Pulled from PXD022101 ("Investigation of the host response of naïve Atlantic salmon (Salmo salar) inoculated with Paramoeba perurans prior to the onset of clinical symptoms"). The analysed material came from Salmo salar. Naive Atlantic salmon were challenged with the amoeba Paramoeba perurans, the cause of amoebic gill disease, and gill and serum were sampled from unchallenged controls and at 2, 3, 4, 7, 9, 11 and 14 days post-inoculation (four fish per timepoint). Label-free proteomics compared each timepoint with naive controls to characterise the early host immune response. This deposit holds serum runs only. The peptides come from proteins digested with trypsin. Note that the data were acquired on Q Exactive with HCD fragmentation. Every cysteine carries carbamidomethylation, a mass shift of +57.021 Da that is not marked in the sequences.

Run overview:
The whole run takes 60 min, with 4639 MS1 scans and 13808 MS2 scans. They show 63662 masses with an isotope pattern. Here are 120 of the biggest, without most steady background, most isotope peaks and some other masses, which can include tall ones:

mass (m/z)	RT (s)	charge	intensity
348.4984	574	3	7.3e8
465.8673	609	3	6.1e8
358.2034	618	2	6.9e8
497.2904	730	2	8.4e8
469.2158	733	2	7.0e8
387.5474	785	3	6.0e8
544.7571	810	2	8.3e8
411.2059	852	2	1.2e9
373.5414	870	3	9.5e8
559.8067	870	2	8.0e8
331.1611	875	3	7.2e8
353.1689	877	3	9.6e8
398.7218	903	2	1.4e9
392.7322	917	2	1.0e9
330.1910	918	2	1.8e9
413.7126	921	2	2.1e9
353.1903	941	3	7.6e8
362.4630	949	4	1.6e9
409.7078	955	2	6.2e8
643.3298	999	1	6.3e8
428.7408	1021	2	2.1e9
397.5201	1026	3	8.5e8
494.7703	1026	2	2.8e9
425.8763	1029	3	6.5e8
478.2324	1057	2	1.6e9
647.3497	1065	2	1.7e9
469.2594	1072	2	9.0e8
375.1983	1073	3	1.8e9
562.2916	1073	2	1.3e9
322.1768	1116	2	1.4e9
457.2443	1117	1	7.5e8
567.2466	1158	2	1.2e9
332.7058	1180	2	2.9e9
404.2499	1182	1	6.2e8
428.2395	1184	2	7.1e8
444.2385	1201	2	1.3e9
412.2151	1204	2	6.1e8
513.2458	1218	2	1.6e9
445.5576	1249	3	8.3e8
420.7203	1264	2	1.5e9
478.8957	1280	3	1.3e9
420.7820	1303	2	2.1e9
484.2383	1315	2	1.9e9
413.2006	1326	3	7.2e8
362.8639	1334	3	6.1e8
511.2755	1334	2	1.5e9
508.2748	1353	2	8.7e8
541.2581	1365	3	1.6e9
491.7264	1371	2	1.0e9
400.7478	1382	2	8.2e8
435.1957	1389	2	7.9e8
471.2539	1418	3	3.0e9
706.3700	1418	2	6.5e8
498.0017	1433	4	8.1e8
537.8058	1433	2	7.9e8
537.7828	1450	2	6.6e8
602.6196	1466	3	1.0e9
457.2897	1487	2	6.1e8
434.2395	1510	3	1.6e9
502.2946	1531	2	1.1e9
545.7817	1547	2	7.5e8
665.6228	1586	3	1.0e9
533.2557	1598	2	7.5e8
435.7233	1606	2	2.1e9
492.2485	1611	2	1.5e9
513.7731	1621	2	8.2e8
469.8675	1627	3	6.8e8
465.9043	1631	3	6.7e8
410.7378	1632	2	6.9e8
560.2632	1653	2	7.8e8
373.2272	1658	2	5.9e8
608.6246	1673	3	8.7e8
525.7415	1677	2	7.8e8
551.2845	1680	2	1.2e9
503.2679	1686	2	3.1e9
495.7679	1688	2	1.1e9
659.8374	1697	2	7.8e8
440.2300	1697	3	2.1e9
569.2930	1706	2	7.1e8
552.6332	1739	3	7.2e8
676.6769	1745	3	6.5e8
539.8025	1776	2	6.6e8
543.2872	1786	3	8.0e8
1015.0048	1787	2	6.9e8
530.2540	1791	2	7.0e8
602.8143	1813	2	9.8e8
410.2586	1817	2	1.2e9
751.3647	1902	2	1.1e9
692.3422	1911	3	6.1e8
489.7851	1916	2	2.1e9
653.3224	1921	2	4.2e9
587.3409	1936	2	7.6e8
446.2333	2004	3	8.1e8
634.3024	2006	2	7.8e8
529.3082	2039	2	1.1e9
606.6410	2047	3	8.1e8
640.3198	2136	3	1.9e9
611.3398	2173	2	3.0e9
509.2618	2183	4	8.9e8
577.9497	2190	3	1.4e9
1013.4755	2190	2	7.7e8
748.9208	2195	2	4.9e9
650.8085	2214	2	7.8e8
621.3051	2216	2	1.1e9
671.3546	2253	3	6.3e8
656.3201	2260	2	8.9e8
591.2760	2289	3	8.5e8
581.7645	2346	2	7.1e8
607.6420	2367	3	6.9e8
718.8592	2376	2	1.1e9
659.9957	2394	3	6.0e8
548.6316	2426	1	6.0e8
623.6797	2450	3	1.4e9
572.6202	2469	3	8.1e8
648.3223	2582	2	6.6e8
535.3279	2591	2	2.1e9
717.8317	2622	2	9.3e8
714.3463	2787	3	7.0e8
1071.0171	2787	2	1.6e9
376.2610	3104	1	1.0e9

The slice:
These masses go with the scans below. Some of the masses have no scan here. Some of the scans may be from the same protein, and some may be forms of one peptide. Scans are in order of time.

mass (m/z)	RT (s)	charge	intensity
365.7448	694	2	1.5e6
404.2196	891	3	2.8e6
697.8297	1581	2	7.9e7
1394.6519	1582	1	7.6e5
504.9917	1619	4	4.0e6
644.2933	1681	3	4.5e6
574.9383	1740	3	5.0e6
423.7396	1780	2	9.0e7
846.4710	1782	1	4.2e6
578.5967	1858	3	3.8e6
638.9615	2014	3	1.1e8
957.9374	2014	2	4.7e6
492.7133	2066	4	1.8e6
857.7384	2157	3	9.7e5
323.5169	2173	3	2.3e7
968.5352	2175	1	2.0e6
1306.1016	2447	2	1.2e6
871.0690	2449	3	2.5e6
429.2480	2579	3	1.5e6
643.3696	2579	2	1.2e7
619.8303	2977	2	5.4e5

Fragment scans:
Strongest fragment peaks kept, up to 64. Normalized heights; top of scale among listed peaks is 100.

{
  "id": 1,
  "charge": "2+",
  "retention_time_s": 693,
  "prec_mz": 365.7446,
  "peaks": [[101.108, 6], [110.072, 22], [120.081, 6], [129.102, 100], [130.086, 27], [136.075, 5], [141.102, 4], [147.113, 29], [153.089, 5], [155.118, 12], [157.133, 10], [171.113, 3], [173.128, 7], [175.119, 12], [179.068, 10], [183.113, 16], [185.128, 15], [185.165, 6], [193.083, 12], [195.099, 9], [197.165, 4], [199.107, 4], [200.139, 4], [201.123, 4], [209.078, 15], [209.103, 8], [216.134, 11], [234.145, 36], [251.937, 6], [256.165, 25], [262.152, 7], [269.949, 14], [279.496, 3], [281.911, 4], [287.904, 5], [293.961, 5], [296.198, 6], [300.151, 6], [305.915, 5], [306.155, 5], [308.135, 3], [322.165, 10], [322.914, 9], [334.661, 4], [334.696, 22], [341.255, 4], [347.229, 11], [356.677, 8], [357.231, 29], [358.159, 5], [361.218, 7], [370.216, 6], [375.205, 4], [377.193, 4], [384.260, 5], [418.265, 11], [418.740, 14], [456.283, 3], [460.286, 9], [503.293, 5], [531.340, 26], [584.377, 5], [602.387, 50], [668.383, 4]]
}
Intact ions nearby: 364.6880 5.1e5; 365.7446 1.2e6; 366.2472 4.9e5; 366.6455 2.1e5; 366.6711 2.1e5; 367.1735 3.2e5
Match: KALALSK 99%
Protein: Prothrombin (LOC106561958, A0A1S3KUC3)
Assigned peaks: a1 = 101.108 | y1-H2O = 129.102 | y1-NH3 = 130.086 | y1 = 147.113 | b2-NH3 = 183.113 | b2 = 200.139 | y4-NH3++ = 201.123 | y2-H2O = 216.134 | y2 = 234.145 | int. ALA = 256.165 | b3-NH3 = 296.198 | y3 = 347.229 | parent-NH3++ = 357.231 | b4 = 384.260 | y4 = 418.265 | b6 = 584.377 | y6 = 602.387

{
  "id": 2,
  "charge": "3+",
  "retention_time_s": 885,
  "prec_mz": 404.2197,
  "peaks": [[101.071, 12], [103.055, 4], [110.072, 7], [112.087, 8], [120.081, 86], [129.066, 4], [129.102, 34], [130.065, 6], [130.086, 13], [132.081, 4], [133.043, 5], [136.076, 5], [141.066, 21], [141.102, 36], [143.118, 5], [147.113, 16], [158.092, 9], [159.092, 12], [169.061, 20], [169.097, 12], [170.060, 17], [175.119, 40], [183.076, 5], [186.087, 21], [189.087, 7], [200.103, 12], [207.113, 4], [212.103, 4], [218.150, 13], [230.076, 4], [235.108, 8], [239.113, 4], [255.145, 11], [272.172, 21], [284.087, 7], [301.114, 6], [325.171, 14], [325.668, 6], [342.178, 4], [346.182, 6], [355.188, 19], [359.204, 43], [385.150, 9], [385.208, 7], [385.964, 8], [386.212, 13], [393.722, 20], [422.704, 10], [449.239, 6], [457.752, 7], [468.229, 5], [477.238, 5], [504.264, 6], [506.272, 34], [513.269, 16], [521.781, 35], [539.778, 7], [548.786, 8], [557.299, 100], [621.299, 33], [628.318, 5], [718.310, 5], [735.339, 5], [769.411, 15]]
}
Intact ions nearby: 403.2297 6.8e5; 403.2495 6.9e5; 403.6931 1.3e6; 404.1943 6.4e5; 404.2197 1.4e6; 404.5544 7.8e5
Match: PAQQPFRPNR 99%
Protein: Zona pellucida sperm-binding protein 3 (LOC100380781, A0A1S3KPB9)
Assigned peaks: Q immonium = 101.071 | R-NH3 immonium = 112.087 | F immonium = 120.081 | a2 = 141.102 | y1-NH3 = 158.092 | b2 = 169.097 | y1 = 175.119 | int. AQ = 200.103 | int. PN = 212.103 | y6-NH3++ = 385.208 | y3 = 386.212 | y6++ = 393.722 | y7-NH3++ = 449.239 | y7++ = 457.752 | y8-NH3++ = 513.269 | y8++ = 521.781 | y9-NH3++ = 548.786 | y9++ = 557.299 | y6-NH3 = 769.411

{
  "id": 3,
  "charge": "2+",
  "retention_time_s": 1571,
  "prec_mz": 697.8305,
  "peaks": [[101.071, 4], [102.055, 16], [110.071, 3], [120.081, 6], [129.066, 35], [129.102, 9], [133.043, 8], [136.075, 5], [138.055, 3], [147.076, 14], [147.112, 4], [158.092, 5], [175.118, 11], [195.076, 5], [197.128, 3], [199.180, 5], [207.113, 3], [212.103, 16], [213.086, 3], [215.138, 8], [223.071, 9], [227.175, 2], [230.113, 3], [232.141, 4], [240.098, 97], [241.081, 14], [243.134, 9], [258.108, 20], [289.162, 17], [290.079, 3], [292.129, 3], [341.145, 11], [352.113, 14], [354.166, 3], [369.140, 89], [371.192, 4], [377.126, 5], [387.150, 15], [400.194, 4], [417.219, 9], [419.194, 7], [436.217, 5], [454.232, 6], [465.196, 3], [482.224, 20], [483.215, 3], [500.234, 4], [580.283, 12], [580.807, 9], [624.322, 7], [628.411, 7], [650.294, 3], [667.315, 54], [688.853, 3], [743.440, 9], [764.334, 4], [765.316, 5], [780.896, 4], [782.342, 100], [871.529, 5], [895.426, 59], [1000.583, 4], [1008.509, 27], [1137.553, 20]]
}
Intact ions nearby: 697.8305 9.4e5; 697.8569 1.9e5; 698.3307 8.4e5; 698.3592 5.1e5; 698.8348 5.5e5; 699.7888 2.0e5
Match: EQELIDSYQGGR 99%
Protein: Prothrombin (LOC106561958, A0A1S3KUC3)
Assigned peaks: Q immonium = 101.071 | a1 = 102.055 | Y immonium = 136.075 | y1-NH3 = 158.092 | y1 = 175.118 | int. LI-CO = 199.180 | int. EL-CO = 215.138 | int. LI = 227.175 | a2 = 230.113 | y2 = 232.141 | b2-H2O = 240.098 | b2-NH3 = 241.081 | int. EL = 243.134 | b2 = 258.108 | y3 = 289.162 | int. YQ = 292.129 | b3-H2O = 369.140 | int. QEL = 371.192 | b3 = 387.150 | y4-NH3 = 400.194 | y4 = 417.219 | b4-H2O = 482.224 | b4 = 500.234 | y5 = 580.283 | y6-NH3 = 650.294 | y6 = 667.315 | y7-H2O = 764.334 | y7-NH3 = 765.316 | y7 = 782.342 | y8 = 895.426 | y9 = 1008.509 | y10 = 1137.553

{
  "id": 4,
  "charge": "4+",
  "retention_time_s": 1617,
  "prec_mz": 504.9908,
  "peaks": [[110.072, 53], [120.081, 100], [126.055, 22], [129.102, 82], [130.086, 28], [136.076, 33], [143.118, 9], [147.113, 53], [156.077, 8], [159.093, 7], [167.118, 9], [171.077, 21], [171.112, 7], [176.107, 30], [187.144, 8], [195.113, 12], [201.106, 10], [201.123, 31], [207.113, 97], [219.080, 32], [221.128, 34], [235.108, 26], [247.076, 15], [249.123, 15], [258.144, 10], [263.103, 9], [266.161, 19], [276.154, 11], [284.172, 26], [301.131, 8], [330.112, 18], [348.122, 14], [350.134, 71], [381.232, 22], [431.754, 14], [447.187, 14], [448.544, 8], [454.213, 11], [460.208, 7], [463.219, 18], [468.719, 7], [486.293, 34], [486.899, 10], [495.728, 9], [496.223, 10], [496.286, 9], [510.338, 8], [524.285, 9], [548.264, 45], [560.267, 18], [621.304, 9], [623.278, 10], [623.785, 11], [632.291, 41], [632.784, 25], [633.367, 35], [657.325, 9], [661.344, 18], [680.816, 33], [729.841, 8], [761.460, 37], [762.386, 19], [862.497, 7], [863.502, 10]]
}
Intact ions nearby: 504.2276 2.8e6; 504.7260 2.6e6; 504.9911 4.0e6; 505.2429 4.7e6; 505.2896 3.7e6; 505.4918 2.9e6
Match: SFDIPPPPMEHNHAYHK 99%
Protein: a variant or close relative of Phosphoglycerate mutase (LOC100194644, B5DGT9)
Assigned peaks: H immonium = 110.072 | F immonium = 120.081 | y1-H2O = 129.102 | y1-NH3 = 130.086 | Y immonium = 136.076 | y1 = 147.113 | int. PP-CO = 167.118 | int. PP = 195.113 | a2 = 207.113 | b2 = 235.108 | int. FD = 263.103 | y2-H2O = 266.161 | y2 = 284.172 | int. YH = 301.131 | b3 = 350.134 | y11+++ = 454.213 | int. HNHA = 460.208 | b4 = 463.219 | b5 = 560.267 | y10-H2O++ = 623.278 | y10-H2O++ iso1 = 623.785 | y10++ = 632.291 | b6 = 657.325 | y11++ = 680.816

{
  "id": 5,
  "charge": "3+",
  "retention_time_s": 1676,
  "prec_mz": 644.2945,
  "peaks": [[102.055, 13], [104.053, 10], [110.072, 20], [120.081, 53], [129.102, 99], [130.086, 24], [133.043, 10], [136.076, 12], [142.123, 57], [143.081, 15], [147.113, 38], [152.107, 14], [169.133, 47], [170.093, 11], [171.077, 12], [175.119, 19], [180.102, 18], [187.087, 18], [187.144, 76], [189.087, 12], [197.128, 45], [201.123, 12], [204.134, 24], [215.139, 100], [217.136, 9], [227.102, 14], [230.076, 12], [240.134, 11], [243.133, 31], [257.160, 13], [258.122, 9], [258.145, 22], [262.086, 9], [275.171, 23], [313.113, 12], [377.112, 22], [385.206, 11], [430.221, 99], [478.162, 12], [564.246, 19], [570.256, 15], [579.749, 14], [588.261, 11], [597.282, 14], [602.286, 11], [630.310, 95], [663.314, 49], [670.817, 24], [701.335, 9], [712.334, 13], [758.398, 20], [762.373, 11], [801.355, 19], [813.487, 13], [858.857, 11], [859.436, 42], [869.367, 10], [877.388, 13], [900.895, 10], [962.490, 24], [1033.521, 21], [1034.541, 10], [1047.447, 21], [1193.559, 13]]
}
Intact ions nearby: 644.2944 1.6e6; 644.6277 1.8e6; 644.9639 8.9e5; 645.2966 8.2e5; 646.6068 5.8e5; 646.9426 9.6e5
Match: ITDNM(ox)FCAGFKPEEQK 99%
Protein: Prothrombin (LOC106561958, A0A1S3KUC3)
Assigned peaks: E immonium = 102.055 | M immonium = 104.053 | F immonium = 120.081 | y1-H2O = 129.102 | y1-NH3 = 130.086 | C(cam) immonium = 133.043 | y1 = 147.113 | a2 = 187.144 | b2-H2O = 197.128 | b2 = 215.139 | int. PE = 227.102 | int. DN = 230.076 | y2-H2O = 257.160 | y4-H2O++ = 258.122 | y2-NH3 = 258.145 | int. NM(ox) = 262.086 | y2 = 275.171 | int. DNM(ox) = 377.112 | int. TDNM(ox) = 478.162 | y10++ = 597.282 | y5 = 630.310 | y11++ = 670.817 | y6 = 758.398 | y13++ = 801.355 | y14++ = 858.857 | y15-NH3++ = 900.895 | y8 = 962.490 | y9 = 1033.521 | y10 = 1193.559

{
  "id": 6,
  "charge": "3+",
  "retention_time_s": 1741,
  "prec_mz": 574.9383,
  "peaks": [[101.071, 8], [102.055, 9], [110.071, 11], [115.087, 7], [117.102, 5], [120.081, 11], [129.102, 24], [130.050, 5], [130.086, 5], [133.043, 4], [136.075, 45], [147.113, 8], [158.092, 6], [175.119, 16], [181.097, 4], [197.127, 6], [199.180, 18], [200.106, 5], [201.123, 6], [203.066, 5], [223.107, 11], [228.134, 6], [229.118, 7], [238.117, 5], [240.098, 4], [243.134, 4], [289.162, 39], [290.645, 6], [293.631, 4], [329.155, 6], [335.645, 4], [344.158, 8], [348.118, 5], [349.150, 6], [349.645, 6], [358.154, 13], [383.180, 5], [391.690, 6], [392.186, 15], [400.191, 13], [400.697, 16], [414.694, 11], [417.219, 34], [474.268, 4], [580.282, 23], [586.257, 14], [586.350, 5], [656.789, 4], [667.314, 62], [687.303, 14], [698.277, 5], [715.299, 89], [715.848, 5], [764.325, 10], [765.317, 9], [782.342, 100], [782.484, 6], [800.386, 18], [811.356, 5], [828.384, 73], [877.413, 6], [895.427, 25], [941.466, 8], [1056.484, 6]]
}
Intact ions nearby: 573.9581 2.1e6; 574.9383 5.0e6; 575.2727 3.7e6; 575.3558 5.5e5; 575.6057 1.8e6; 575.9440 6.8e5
Compared with scan 3, this peptide measures about 328.15 Da heavier. Shared peaks include that scan's y1, y3, y4, y5, y6, y7 and y8. Shifted by that mass: that scan's b2 to 586.257 (b5 here), b3 to 715.299 (b6 here), b4 to 828.384 (b7 here).
Match: DGREQELIDSYQGGR 99%
Protein: Prothrombin (LOC106561958, A0A1S3KUC3)
Assigned peaks: Q immonium = 101.071 | E immonium = 102.055 | Y immonium = 136.075 | y1-NH3 = 158.092 | y1 = 175.119 | int. ID-CO = 201.123 | int. DS = 203.066 | int. ID = 229.118 | int. EL = 243.134 | y3 = 289.162 | y5++ = 290.645 | b5++ = 293.631 | b3 = 329.155 | b6-H2O++ = 349.150 | b6++ = 358.154 | y4-NH3 = 400.191 | b7++ = 414.694 | y4 = 417.219 | y5 = 580.282 | b5 = 586.257 | y6 = 667.314 | a6 = 687.303 | b6-NH3 = 698.277 | b6 = 715.299 | y7-H2O = 764.325 | y7-NH3 = 765.317 | y7 = 782.342 | a7 = 800.386 | b7-NH3 = 811.356 | b7 = 828.384 | y8-H2O = 877.413 | y8 = 895.427 | b8 = 941.466 | b9 = 1056.484

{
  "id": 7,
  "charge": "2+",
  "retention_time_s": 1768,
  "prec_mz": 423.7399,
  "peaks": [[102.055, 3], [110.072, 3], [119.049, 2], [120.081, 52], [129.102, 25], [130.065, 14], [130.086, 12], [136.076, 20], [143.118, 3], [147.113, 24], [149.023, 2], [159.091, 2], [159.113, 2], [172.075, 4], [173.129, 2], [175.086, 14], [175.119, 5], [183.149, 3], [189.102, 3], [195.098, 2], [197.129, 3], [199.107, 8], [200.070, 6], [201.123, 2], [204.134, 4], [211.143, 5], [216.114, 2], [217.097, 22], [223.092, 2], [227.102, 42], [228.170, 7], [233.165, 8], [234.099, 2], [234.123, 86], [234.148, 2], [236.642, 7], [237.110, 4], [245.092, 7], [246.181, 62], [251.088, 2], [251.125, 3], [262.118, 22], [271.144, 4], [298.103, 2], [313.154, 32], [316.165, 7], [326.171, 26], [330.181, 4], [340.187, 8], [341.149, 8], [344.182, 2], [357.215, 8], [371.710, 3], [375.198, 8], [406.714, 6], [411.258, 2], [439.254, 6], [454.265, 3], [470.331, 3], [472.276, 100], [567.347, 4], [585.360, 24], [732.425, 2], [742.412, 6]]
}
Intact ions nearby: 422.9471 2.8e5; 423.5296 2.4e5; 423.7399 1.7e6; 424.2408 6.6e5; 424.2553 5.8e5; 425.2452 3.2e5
Match: NFIPEVK 99%
Protein: Prothrombin (LOC106561958, A0A1S3KUC3)
Assigned peaks: E immonium = 102.055 | F immonium = 120.081 | y1-H2O = 129.102 | y1-NH3 = 130.086 | y1 = 147.113 | int. IP-CO = 183.149 | int. PE-CO = 199.107 | int. IP = 211.143 | int. PE = 227.102 | y2-H2O = 228.170 | a2 = 234.123 | y4++ = 236.642 | b2-NH3 = 245.092 | y2 = 246.181 | b2 = 262.118 | int. PEV = 326.171 | int. IPE = 340.187 | y3-H2O = 357.215 | b3 = 375.198 | int. IPEV = 439.254 | y4-H2O = 454.265 | y4 = 472.276 | y5-H2O = 567.347 | y5 = 585.360 | y6 = 732.425

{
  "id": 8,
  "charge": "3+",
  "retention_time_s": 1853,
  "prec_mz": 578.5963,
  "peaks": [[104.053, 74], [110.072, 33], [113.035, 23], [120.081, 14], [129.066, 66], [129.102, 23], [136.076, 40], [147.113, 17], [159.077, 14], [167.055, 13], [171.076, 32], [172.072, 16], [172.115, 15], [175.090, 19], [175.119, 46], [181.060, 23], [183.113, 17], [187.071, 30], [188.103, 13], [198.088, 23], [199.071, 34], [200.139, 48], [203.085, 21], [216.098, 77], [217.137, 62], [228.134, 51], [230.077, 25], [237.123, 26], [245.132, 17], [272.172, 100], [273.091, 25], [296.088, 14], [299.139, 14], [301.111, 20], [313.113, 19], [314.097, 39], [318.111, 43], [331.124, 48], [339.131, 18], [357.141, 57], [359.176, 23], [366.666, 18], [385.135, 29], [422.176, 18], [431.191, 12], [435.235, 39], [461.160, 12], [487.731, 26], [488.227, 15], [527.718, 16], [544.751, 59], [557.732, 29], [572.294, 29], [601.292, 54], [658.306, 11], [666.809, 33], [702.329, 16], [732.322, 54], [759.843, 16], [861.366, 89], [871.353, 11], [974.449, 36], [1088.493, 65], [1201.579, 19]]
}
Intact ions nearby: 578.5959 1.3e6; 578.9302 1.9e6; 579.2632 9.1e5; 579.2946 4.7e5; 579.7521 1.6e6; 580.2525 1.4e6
Match: TNDAMINIECHYPR 99%
Protein: Zona pellucida sperm-binding protein 3 (LOC100380781, A0A1S3KPB9)
Assigned peaks: M immonium = 104.053 | H immonium = 110.072 | Y immonium = 136.076 | int. DA-CO = 159.077 | int. AM-CO = 175.090 | y1 = 175.119 | int. DA = 187.071 | a2 = 188.103 | b2-H2O = 198.088 | b2-NH3 = 199.071 | int. IN-CO = 200.139 | int. AM = 203.085 | b2 = 216.098 | int. MI-CO = 217.137 | int. IN = 228.134 | int. ND = 230.077 | int. MI = 245.132 | y2 = 272.172 | int. NDA = 301.111 | b3-H2O = 313.113 | b3-NH3 = 314.097 | int. DAM = 318.111 | b3 = 331.124 | int. MIN = 359.176 | y5++ = 366.666 | b4-NH3 = 385.135 | y6++ = 431.191 | y3 = 435.235 | int. CHY = 461.160 | y7++ = 487.731 | y8++ = 544.751 | y4 = 572.294 | y9++ = 601.292 | y10++ = 666.809 | y11++ = 702.329 | y5 = 732.322 | y12++ = 759.843 | y6 = 861.366 | y7 = 974.449 | y8 = 1088.493 | y9 = 1201.579

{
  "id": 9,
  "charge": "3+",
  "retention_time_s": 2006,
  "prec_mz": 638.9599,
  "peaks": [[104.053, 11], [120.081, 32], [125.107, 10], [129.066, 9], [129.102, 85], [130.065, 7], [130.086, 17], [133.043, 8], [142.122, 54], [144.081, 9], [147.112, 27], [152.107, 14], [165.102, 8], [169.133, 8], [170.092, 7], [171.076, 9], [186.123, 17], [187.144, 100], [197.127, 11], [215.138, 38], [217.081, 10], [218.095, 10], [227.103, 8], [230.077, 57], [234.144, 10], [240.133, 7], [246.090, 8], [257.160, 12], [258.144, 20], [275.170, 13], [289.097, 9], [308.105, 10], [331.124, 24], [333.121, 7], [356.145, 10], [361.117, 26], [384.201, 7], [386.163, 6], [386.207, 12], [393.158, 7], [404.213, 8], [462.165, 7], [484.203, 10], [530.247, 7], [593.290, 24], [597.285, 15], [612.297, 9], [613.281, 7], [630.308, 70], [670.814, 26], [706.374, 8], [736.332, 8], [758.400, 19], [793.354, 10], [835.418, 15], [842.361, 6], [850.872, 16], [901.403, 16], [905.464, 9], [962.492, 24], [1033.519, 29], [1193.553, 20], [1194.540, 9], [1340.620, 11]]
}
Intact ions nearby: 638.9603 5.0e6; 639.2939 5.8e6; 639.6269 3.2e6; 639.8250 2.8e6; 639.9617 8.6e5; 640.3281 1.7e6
Compared with scan 5, the neutral mass is about 16.00 Da lighter. Shared peaks include scan 5's y2, y5, y6, y8, y9, y10, y10++ and y11++. Moved by the same mass, divided by the ion's charge: scan 5's y13++ to 793.354, y14++ to 850.872.
Match: ITDNMFCAGFKPEEQK 99%
Protein: Prothrombin (LOC106561958, A0A1S3KUC3)
Assigned peaks: M immonium = 104.053 | F immonium = 120.081 | int. AG = 129.066 | y1-H2O = 129.102 | y1-NH3 = 130.086 | C(cam) immonium = 133.043 | y1 = 147.112 | a2 = 187.144 | b2-H2O = 197.127 | b2 = 215.138 | int. TD = 217.081 | int. NM-CO = 218.095 | int. PE = 227.103 | int. DN = 230.077 | int. NM = 246.090 | y2-H2O = 257.160 | y2-NH3 = 258.144 | y2 = 275.170 | int. CAG = 289.097 | int. FC = 308.105 | int. TDN = 331.124 | int. PEE = 356.145 | int. DNM = 361.117 | y3-H2O = 386.207 | int. NMF = 393.158 | y3 = 404.213 | int. TDNM = 462.165 | int. PEEQ = 484.203 | y10++ = 597.285 | y5-H2O = 612.297 | y5-NH3 = 613.281 | y5 = 630.308 | y11++ = 670.814 | y12++ = 736.332 | y6 = 758.400 | y13++ = 793.354 | y14-NH3++ = 842.361 | y14++ = 850.872 | y15++ = 901.403 | y7 = 905.464 | y8 = 962.492 | y9 = 1033.519 | y10 = 1193.553 | y11 = 1340.620

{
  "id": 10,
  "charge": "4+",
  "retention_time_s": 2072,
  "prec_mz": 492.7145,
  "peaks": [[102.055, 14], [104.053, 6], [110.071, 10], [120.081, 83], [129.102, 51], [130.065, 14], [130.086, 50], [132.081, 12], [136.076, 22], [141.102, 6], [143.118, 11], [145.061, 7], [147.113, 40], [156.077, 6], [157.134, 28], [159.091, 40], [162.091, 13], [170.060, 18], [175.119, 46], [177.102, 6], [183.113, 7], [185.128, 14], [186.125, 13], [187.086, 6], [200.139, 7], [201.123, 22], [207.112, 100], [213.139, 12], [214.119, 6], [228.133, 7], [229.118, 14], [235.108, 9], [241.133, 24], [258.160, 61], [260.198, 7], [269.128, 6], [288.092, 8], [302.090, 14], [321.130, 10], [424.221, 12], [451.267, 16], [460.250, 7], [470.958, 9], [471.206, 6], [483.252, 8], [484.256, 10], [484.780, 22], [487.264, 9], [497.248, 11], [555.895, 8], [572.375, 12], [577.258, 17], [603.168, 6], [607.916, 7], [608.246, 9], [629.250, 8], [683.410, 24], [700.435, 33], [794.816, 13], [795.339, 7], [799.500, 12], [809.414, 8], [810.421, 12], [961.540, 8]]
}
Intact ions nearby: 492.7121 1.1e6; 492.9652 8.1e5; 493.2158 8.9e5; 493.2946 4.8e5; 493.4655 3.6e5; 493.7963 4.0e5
Match: SFGSGELVCGERPMFEK plus a calcium ion in place of two protons (+37.947 Da), site not determined 40%
Protein: Prothrombin (LOC106561958, A0A1S3KUC3), if the peptide is right
Assigned peaks: E immonium = 102.055 | M immonium = 104.053 | F immonium = 120.081 | y1-H2O = 129.102 | y1-NH3 = 130.086 | y1 = 147.113 | a2 = 207.112 | b2 = 235.108 | y8++ = 497.248 | y9++ = 577.258 | b6 = 603.168 | y13++ = 795.339

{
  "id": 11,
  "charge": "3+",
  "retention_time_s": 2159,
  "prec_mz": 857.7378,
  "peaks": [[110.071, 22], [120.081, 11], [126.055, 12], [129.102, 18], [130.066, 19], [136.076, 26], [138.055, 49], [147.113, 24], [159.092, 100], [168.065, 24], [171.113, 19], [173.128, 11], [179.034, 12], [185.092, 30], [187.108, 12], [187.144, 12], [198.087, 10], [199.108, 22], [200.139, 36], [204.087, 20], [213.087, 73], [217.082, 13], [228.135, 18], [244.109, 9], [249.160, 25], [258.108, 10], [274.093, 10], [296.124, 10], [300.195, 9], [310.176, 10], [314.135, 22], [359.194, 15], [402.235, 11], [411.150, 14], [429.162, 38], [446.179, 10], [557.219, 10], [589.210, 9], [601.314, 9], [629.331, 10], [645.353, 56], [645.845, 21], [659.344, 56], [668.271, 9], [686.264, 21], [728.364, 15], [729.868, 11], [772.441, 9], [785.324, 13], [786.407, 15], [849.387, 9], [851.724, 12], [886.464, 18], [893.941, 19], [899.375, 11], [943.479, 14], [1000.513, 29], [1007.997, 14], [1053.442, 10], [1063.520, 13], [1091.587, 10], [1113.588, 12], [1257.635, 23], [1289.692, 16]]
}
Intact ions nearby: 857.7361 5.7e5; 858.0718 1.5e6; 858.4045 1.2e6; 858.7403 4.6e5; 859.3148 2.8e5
Match: PDTDQEVNTAGWGSLNNLGSRPDK 99%
Protein: trypsin (LOC101448046, M4V2E4)
Assigned peaks: y1-H2O = 129.102 | y1 = 147.113 | W immonium = 159.092 | int. LG = 171.113 | a2 = 185.092 | int. LN-CO = 200.139 | b2 = 213.087 | int. DT = 217.082 | int. LN = 228.135 | int. GW = 244.109 | int. QE = 258.108 | b3-H2O = 296.124 | b3 = 314.135 | y3 = 359.194 | b4-H2O = 411.150 | b4 = 429.162 | b5 = 557.219 | y12++ = 629.331 | y6 = 659.344 | b6 = 686.264 | y7 = 772.441 | b7 = 785.324 | y15++ = 786.407 | parent-H2O+++ = 851.724 | y8 = 886.464 | y17++ = 893.941 | b8 = 899.375 | y18++ = 943.479 | y9 = 1000.513 | y19++ = 1007.997 | b10-H2O = 1053.442 | y20-NH3++ = 1063.520 | y10 = 1113.588 | y12 = 1257.635

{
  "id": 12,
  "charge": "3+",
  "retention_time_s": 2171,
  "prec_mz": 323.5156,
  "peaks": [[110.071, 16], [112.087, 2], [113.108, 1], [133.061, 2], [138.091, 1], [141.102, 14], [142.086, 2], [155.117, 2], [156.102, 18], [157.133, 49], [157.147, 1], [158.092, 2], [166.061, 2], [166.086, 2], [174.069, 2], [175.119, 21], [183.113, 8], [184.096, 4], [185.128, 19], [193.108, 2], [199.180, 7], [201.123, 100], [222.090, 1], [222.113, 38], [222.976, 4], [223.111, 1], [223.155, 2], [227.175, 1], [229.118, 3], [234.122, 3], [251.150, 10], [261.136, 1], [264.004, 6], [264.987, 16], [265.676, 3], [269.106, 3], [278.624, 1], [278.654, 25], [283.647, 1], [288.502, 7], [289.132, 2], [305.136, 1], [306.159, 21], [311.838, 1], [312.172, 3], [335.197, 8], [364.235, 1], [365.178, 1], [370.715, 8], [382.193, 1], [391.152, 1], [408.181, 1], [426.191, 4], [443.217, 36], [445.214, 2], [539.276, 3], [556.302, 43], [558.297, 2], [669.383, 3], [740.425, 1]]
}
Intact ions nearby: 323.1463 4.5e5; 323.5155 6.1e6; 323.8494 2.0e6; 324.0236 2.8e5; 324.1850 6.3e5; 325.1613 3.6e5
Match: DIALLHMR 99%
Protein: Prothrombin (LOC106561958, A0A1S3KUC3)
Assigned peaks: H immonium = 110.071 | R-NH3 immonium = 112.087 | int. IA-CO = 157.133 | y1-NH3 = 158.092 | y1 = 175.119 | int. IA = 185.128 | int. LL-CO = 199.180 | a2 = 201.123 | y3++ = 222.113 | int. LH-CO = 223.155 | int. LL = 227.175 | b2 = 229.118 | int. LH = 251.150 | int. HM = 269.106 | y4++ = 278.654 | y2-NH3 = 289.132 | y2 = 306.159 | y5++ = 335.197 | int. LLH = 364.235 | y6++ = 370.715 | int. LHM = 382.193 | y3-NH3 = 426.191 | y3 = 443.217 | y4-NH3 = 539.276 | y4 = 556.302 | y5 = 669.383 | y6 = 740.425

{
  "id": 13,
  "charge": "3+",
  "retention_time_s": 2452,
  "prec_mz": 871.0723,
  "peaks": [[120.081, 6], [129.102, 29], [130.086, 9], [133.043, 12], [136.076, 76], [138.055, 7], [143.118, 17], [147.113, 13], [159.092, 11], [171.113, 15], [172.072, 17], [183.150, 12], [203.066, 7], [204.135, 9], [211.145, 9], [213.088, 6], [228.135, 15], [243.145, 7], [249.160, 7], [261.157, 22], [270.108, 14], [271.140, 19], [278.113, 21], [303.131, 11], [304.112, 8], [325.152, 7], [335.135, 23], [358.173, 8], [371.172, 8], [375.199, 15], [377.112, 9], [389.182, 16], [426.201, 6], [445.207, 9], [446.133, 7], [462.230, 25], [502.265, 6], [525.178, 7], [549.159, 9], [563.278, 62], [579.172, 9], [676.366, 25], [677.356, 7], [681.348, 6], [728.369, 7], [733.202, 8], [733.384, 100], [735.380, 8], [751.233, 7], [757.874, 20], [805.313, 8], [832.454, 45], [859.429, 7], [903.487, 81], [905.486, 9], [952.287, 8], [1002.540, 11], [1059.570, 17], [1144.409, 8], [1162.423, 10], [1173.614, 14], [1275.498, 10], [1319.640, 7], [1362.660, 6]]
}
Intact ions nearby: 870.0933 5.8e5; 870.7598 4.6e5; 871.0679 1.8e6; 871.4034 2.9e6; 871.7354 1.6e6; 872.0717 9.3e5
Match: SDTCDGDSGGPLLYNGVAVGITSNGGK 99%
Protein: trypsin (LOC101448046, M4V2E4)
Assigned peaks: y1-H2O = 129.102 | y1-NH3 = 130.086 | C(cam) immonium = 133.043 | Y immonium = 136.076 | int. VA-CO = 143.118 | y1 = 147.113 | int. VA = 171.113 | int. NG = 172.072 | int. PL-CO = 183.150 | b2 = 203.066 | y2 = 204.135 | int. PL = 211.145 | int. GVA = 228.135 | y3-H2O = 243.145 | y3 = 261.157 | int. NGV = 271.140 | int. YN = 278.113 | int. TSN = 303.131 | b3 = 304.112 | int. YNG = 335.135 | y4-NH3 = 358.173 | y4 = 375.199 | int. DTC = 377.112 | y5-NH3 = 445.207 | b4-H2O = 446.133 | y5 = 462.230 | y6 = 563.278 | b5 = 579.172 | y7 = 676.366 | b7-H2O = 733.202 | y8 = 733.384 | b7 = 751.233 | y9 = 832.454 | y10 = 903.487 | b10 = 952.287 | y11 = 1002.540 | y12 = 1059.570 | b12-H2O = 1144.409 | b12 = 1162.423 | y13 = 1173.614 | b13 = 1275.498 | y14-NH3 = 1319.640

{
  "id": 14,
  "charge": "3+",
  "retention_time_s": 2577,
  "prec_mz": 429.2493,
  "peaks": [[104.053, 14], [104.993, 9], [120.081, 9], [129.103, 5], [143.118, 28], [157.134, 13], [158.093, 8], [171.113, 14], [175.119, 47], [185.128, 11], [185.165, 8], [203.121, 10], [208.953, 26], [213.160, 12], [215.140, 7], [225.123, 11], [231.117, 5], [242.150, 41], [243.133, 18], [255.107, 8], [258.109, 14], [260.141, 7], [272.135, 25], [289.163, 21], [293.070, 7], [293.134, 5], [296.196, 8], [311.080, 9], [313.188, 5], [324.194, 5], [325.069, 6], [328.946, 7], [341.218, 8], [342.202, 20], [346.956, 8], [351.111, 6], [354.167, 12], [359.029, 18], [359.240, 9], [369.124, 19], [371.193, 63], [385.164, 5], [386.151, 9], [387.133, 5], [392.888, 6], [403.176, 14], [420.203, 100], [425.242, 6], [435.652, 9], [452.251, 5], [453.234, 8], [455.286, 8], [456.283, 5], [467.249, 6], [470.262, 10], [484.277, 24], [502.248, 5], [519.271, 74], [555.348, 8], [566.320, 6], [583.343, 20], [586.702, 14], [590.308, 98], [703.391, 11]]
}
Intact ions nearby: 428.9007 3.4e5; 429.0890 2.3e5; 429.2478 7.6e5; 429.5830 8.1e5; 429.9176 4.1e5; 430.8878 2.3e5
Match: LQELVIAVMNR 99%
Protein: trypsin (LOC101448046, M4V2E4)
Assigned peaks: M immonium = 104.053 | int. AV-CO = 143.118 | int. IA-CO = 157.134 | y1-NH3 = 158.093 | int. AV = 171.113 | y1 = 175.119 | int. IA = 185.128 | int. LV-CO = 185.165 | int. VM-CO = 203.121 | int. LV = 213.160 | int. EL-CO = 215.140 | b2-NH3 = 225.123 | int. VM = 231.117 | b2 = 242.150 | int. EL = 243.133 | int. QE = 258.109 | y4++ = 260.141 | y2-NH3 = 272.135 | y2 = 289.163 | int. ELV-H2O = 324.194 | int. ELV = 342.202 | b3-NH3 = 354.167 | b3 = 371.193 | y3-NH3 = 403.176 | y3 = 420.203 | int. ELVI = 455.286 | a4 = 456.283 | b4-NH3 = 467.249 | int. QELV = 470.262 | b4 = 484.277 | y4-NH3 = 502.248 | y4 = 519.271 | a5 = 555.348 | b5-NH3 = 566.320 | b5 = 583.343 | y5 = 590.308 | y6 = 703.391

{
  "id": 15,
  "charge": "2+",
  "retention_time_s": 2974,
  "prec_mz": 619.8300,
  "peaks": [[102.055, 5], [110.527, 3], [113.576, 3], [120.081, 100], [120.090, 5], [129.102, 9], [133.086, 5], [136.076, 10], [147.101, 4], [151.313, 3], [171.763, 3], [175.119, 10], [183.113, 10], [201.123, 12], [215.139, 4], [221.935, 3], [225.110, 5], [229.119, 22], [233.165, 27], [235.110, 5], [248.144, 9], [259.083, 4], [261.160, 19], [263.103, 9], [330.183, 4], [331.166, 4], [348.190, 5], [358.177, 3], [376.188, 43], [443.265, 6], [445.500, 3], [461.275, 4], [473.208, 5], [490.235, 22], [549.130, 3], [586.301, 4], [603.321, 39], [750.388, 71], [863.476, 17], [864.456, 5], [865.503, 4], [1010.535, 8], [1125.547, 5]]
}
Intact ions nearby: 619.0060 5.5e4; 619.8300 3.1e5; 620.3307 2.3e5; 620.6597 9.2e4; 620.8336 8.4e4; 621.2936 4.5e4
Match: LDFLFLNSNR 99%
Protein: Leucine-rich alpha-2-glycoprotein isoform X1 (LOC106571173, A0A1S3M888)
Assigned peaks: F immonium = 120.081 | y1 = 175.119 | a2 = 201.123 | b2 = 229.119 | int. FL-CO = 233.165 | int. FL = 261.160 | int. DF = 263.103 | a3 = 348.190 | b3-H2O = 358.177 | b3 = 376.188 | y4-NH3 = 473.208 | y4 = 490.235 | y5-NH3 = 586.301 | y5 = 603.321 | y6 = 750.388 | b7 = 863.476 | y8 = 1010.535 | y9 = 1125.547

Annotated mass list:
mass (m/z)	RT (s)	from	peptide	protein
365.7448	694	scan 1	KALALSK	Prothrombin (A0A1S3KUC3)
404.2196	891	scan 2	PAQQPFRPNR	Zona pellucida sperm-binding protein 3 (A0A1S3KPB9)
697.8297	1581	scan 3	EQELIDSYQGGR	Prothrombin (A0A1S3KUC3)
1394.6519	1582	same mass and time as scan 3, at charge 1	EQELIDSYQGGR	Prothrombin (A0A1S3KUC3)
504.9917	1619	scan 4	SFDIPPPPMEHNHAYHK	a variant or close relative of Phosphoglycerate mutase (B5DGT9)
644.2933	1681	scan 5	ITDNM(ox)FCAGFKPEEQK	Prothrombin (A0A1S3KUC3)
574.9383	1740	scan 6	DGREQELIDSYQGGR	Prothrombin (A0A1S3KUC3)
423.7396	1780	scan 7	NFIPEVK	Prothrombin (A0A1S3KUC3)
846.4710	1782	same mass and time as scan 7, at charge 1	NFIPEVK	Prothrombin (A0A1S3KUC3)
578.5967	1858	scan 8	TNDAMINIECHYPR	Zona pellucida sperm-binding protein 3 (A0A1S3KPB9)
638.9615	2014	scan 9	ITDNMFCAGFKPEEQK	Prothrombin (A0A1S3KUC3)
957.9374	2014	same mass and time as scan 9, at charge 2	ITDNMFCAGFKPEEQK	Prothrombin (A0A1S3KUC3)
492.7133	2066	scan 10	SFGSGELVCGERPMFEK + a calcium ion in place of two protons (+37.947 Da) (site open) (only a guess)	Prothrombin (A0A1S3KUC3), if the peptide is right
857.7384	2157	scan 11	PDTDQEVNTAGWGSLNNLGSRPDK	trypsin (M4V2E4)
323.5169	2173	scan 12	DIALLHMR	Prothrombin (A0A1S3KUC3)
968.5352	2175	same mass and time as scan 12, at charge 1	DIALLHMR	Prothrombin (A0A1S3KUC3)
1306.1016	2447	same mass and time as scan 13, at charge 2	SDTCDGDSGGPLLYNGVAVGITSNGGK	trypsin (M4V2E4)
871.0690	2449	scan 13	SDTCDGDSGGPLLYNGVAVGITSNGGK	trypsin (M4V2E4)
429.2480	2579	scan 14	LQELVIAVMNR	trypsin (M4V2E4)
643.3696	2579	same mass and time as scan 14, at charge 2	LQELVIAVMNR	trypsin (M4V2E4)
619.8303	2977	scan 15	LDFLFLNSNR	Leucine-rich alpha-2-glycoprotein isoform X1 (A0A1S3M888)

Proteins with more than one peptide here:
- Scans 1, 3, 5, 6, 7, 9 and 12: 6 peptides of Prothrombin (LOC106561958, A0A1S3KUC3). These scans cover residues 243-249, 252-258, 346-360, 459-466 and 540-555 of its 622 residues. Scan 10 may belong here too.
- Scans 2 and 8: 2 peptides of Zona pellucida sperm-binding protein 3 (LOC100380781, A0A1S3KPB9). These scans cover residues 31-40 and 188-201 of its 437 residues.
- Scans 11, 13 and 14: 3 peptides of trypsin (LOC101448046, M4V2E4). These scans cover residues 107-141 and 166-192 of its 219 residues.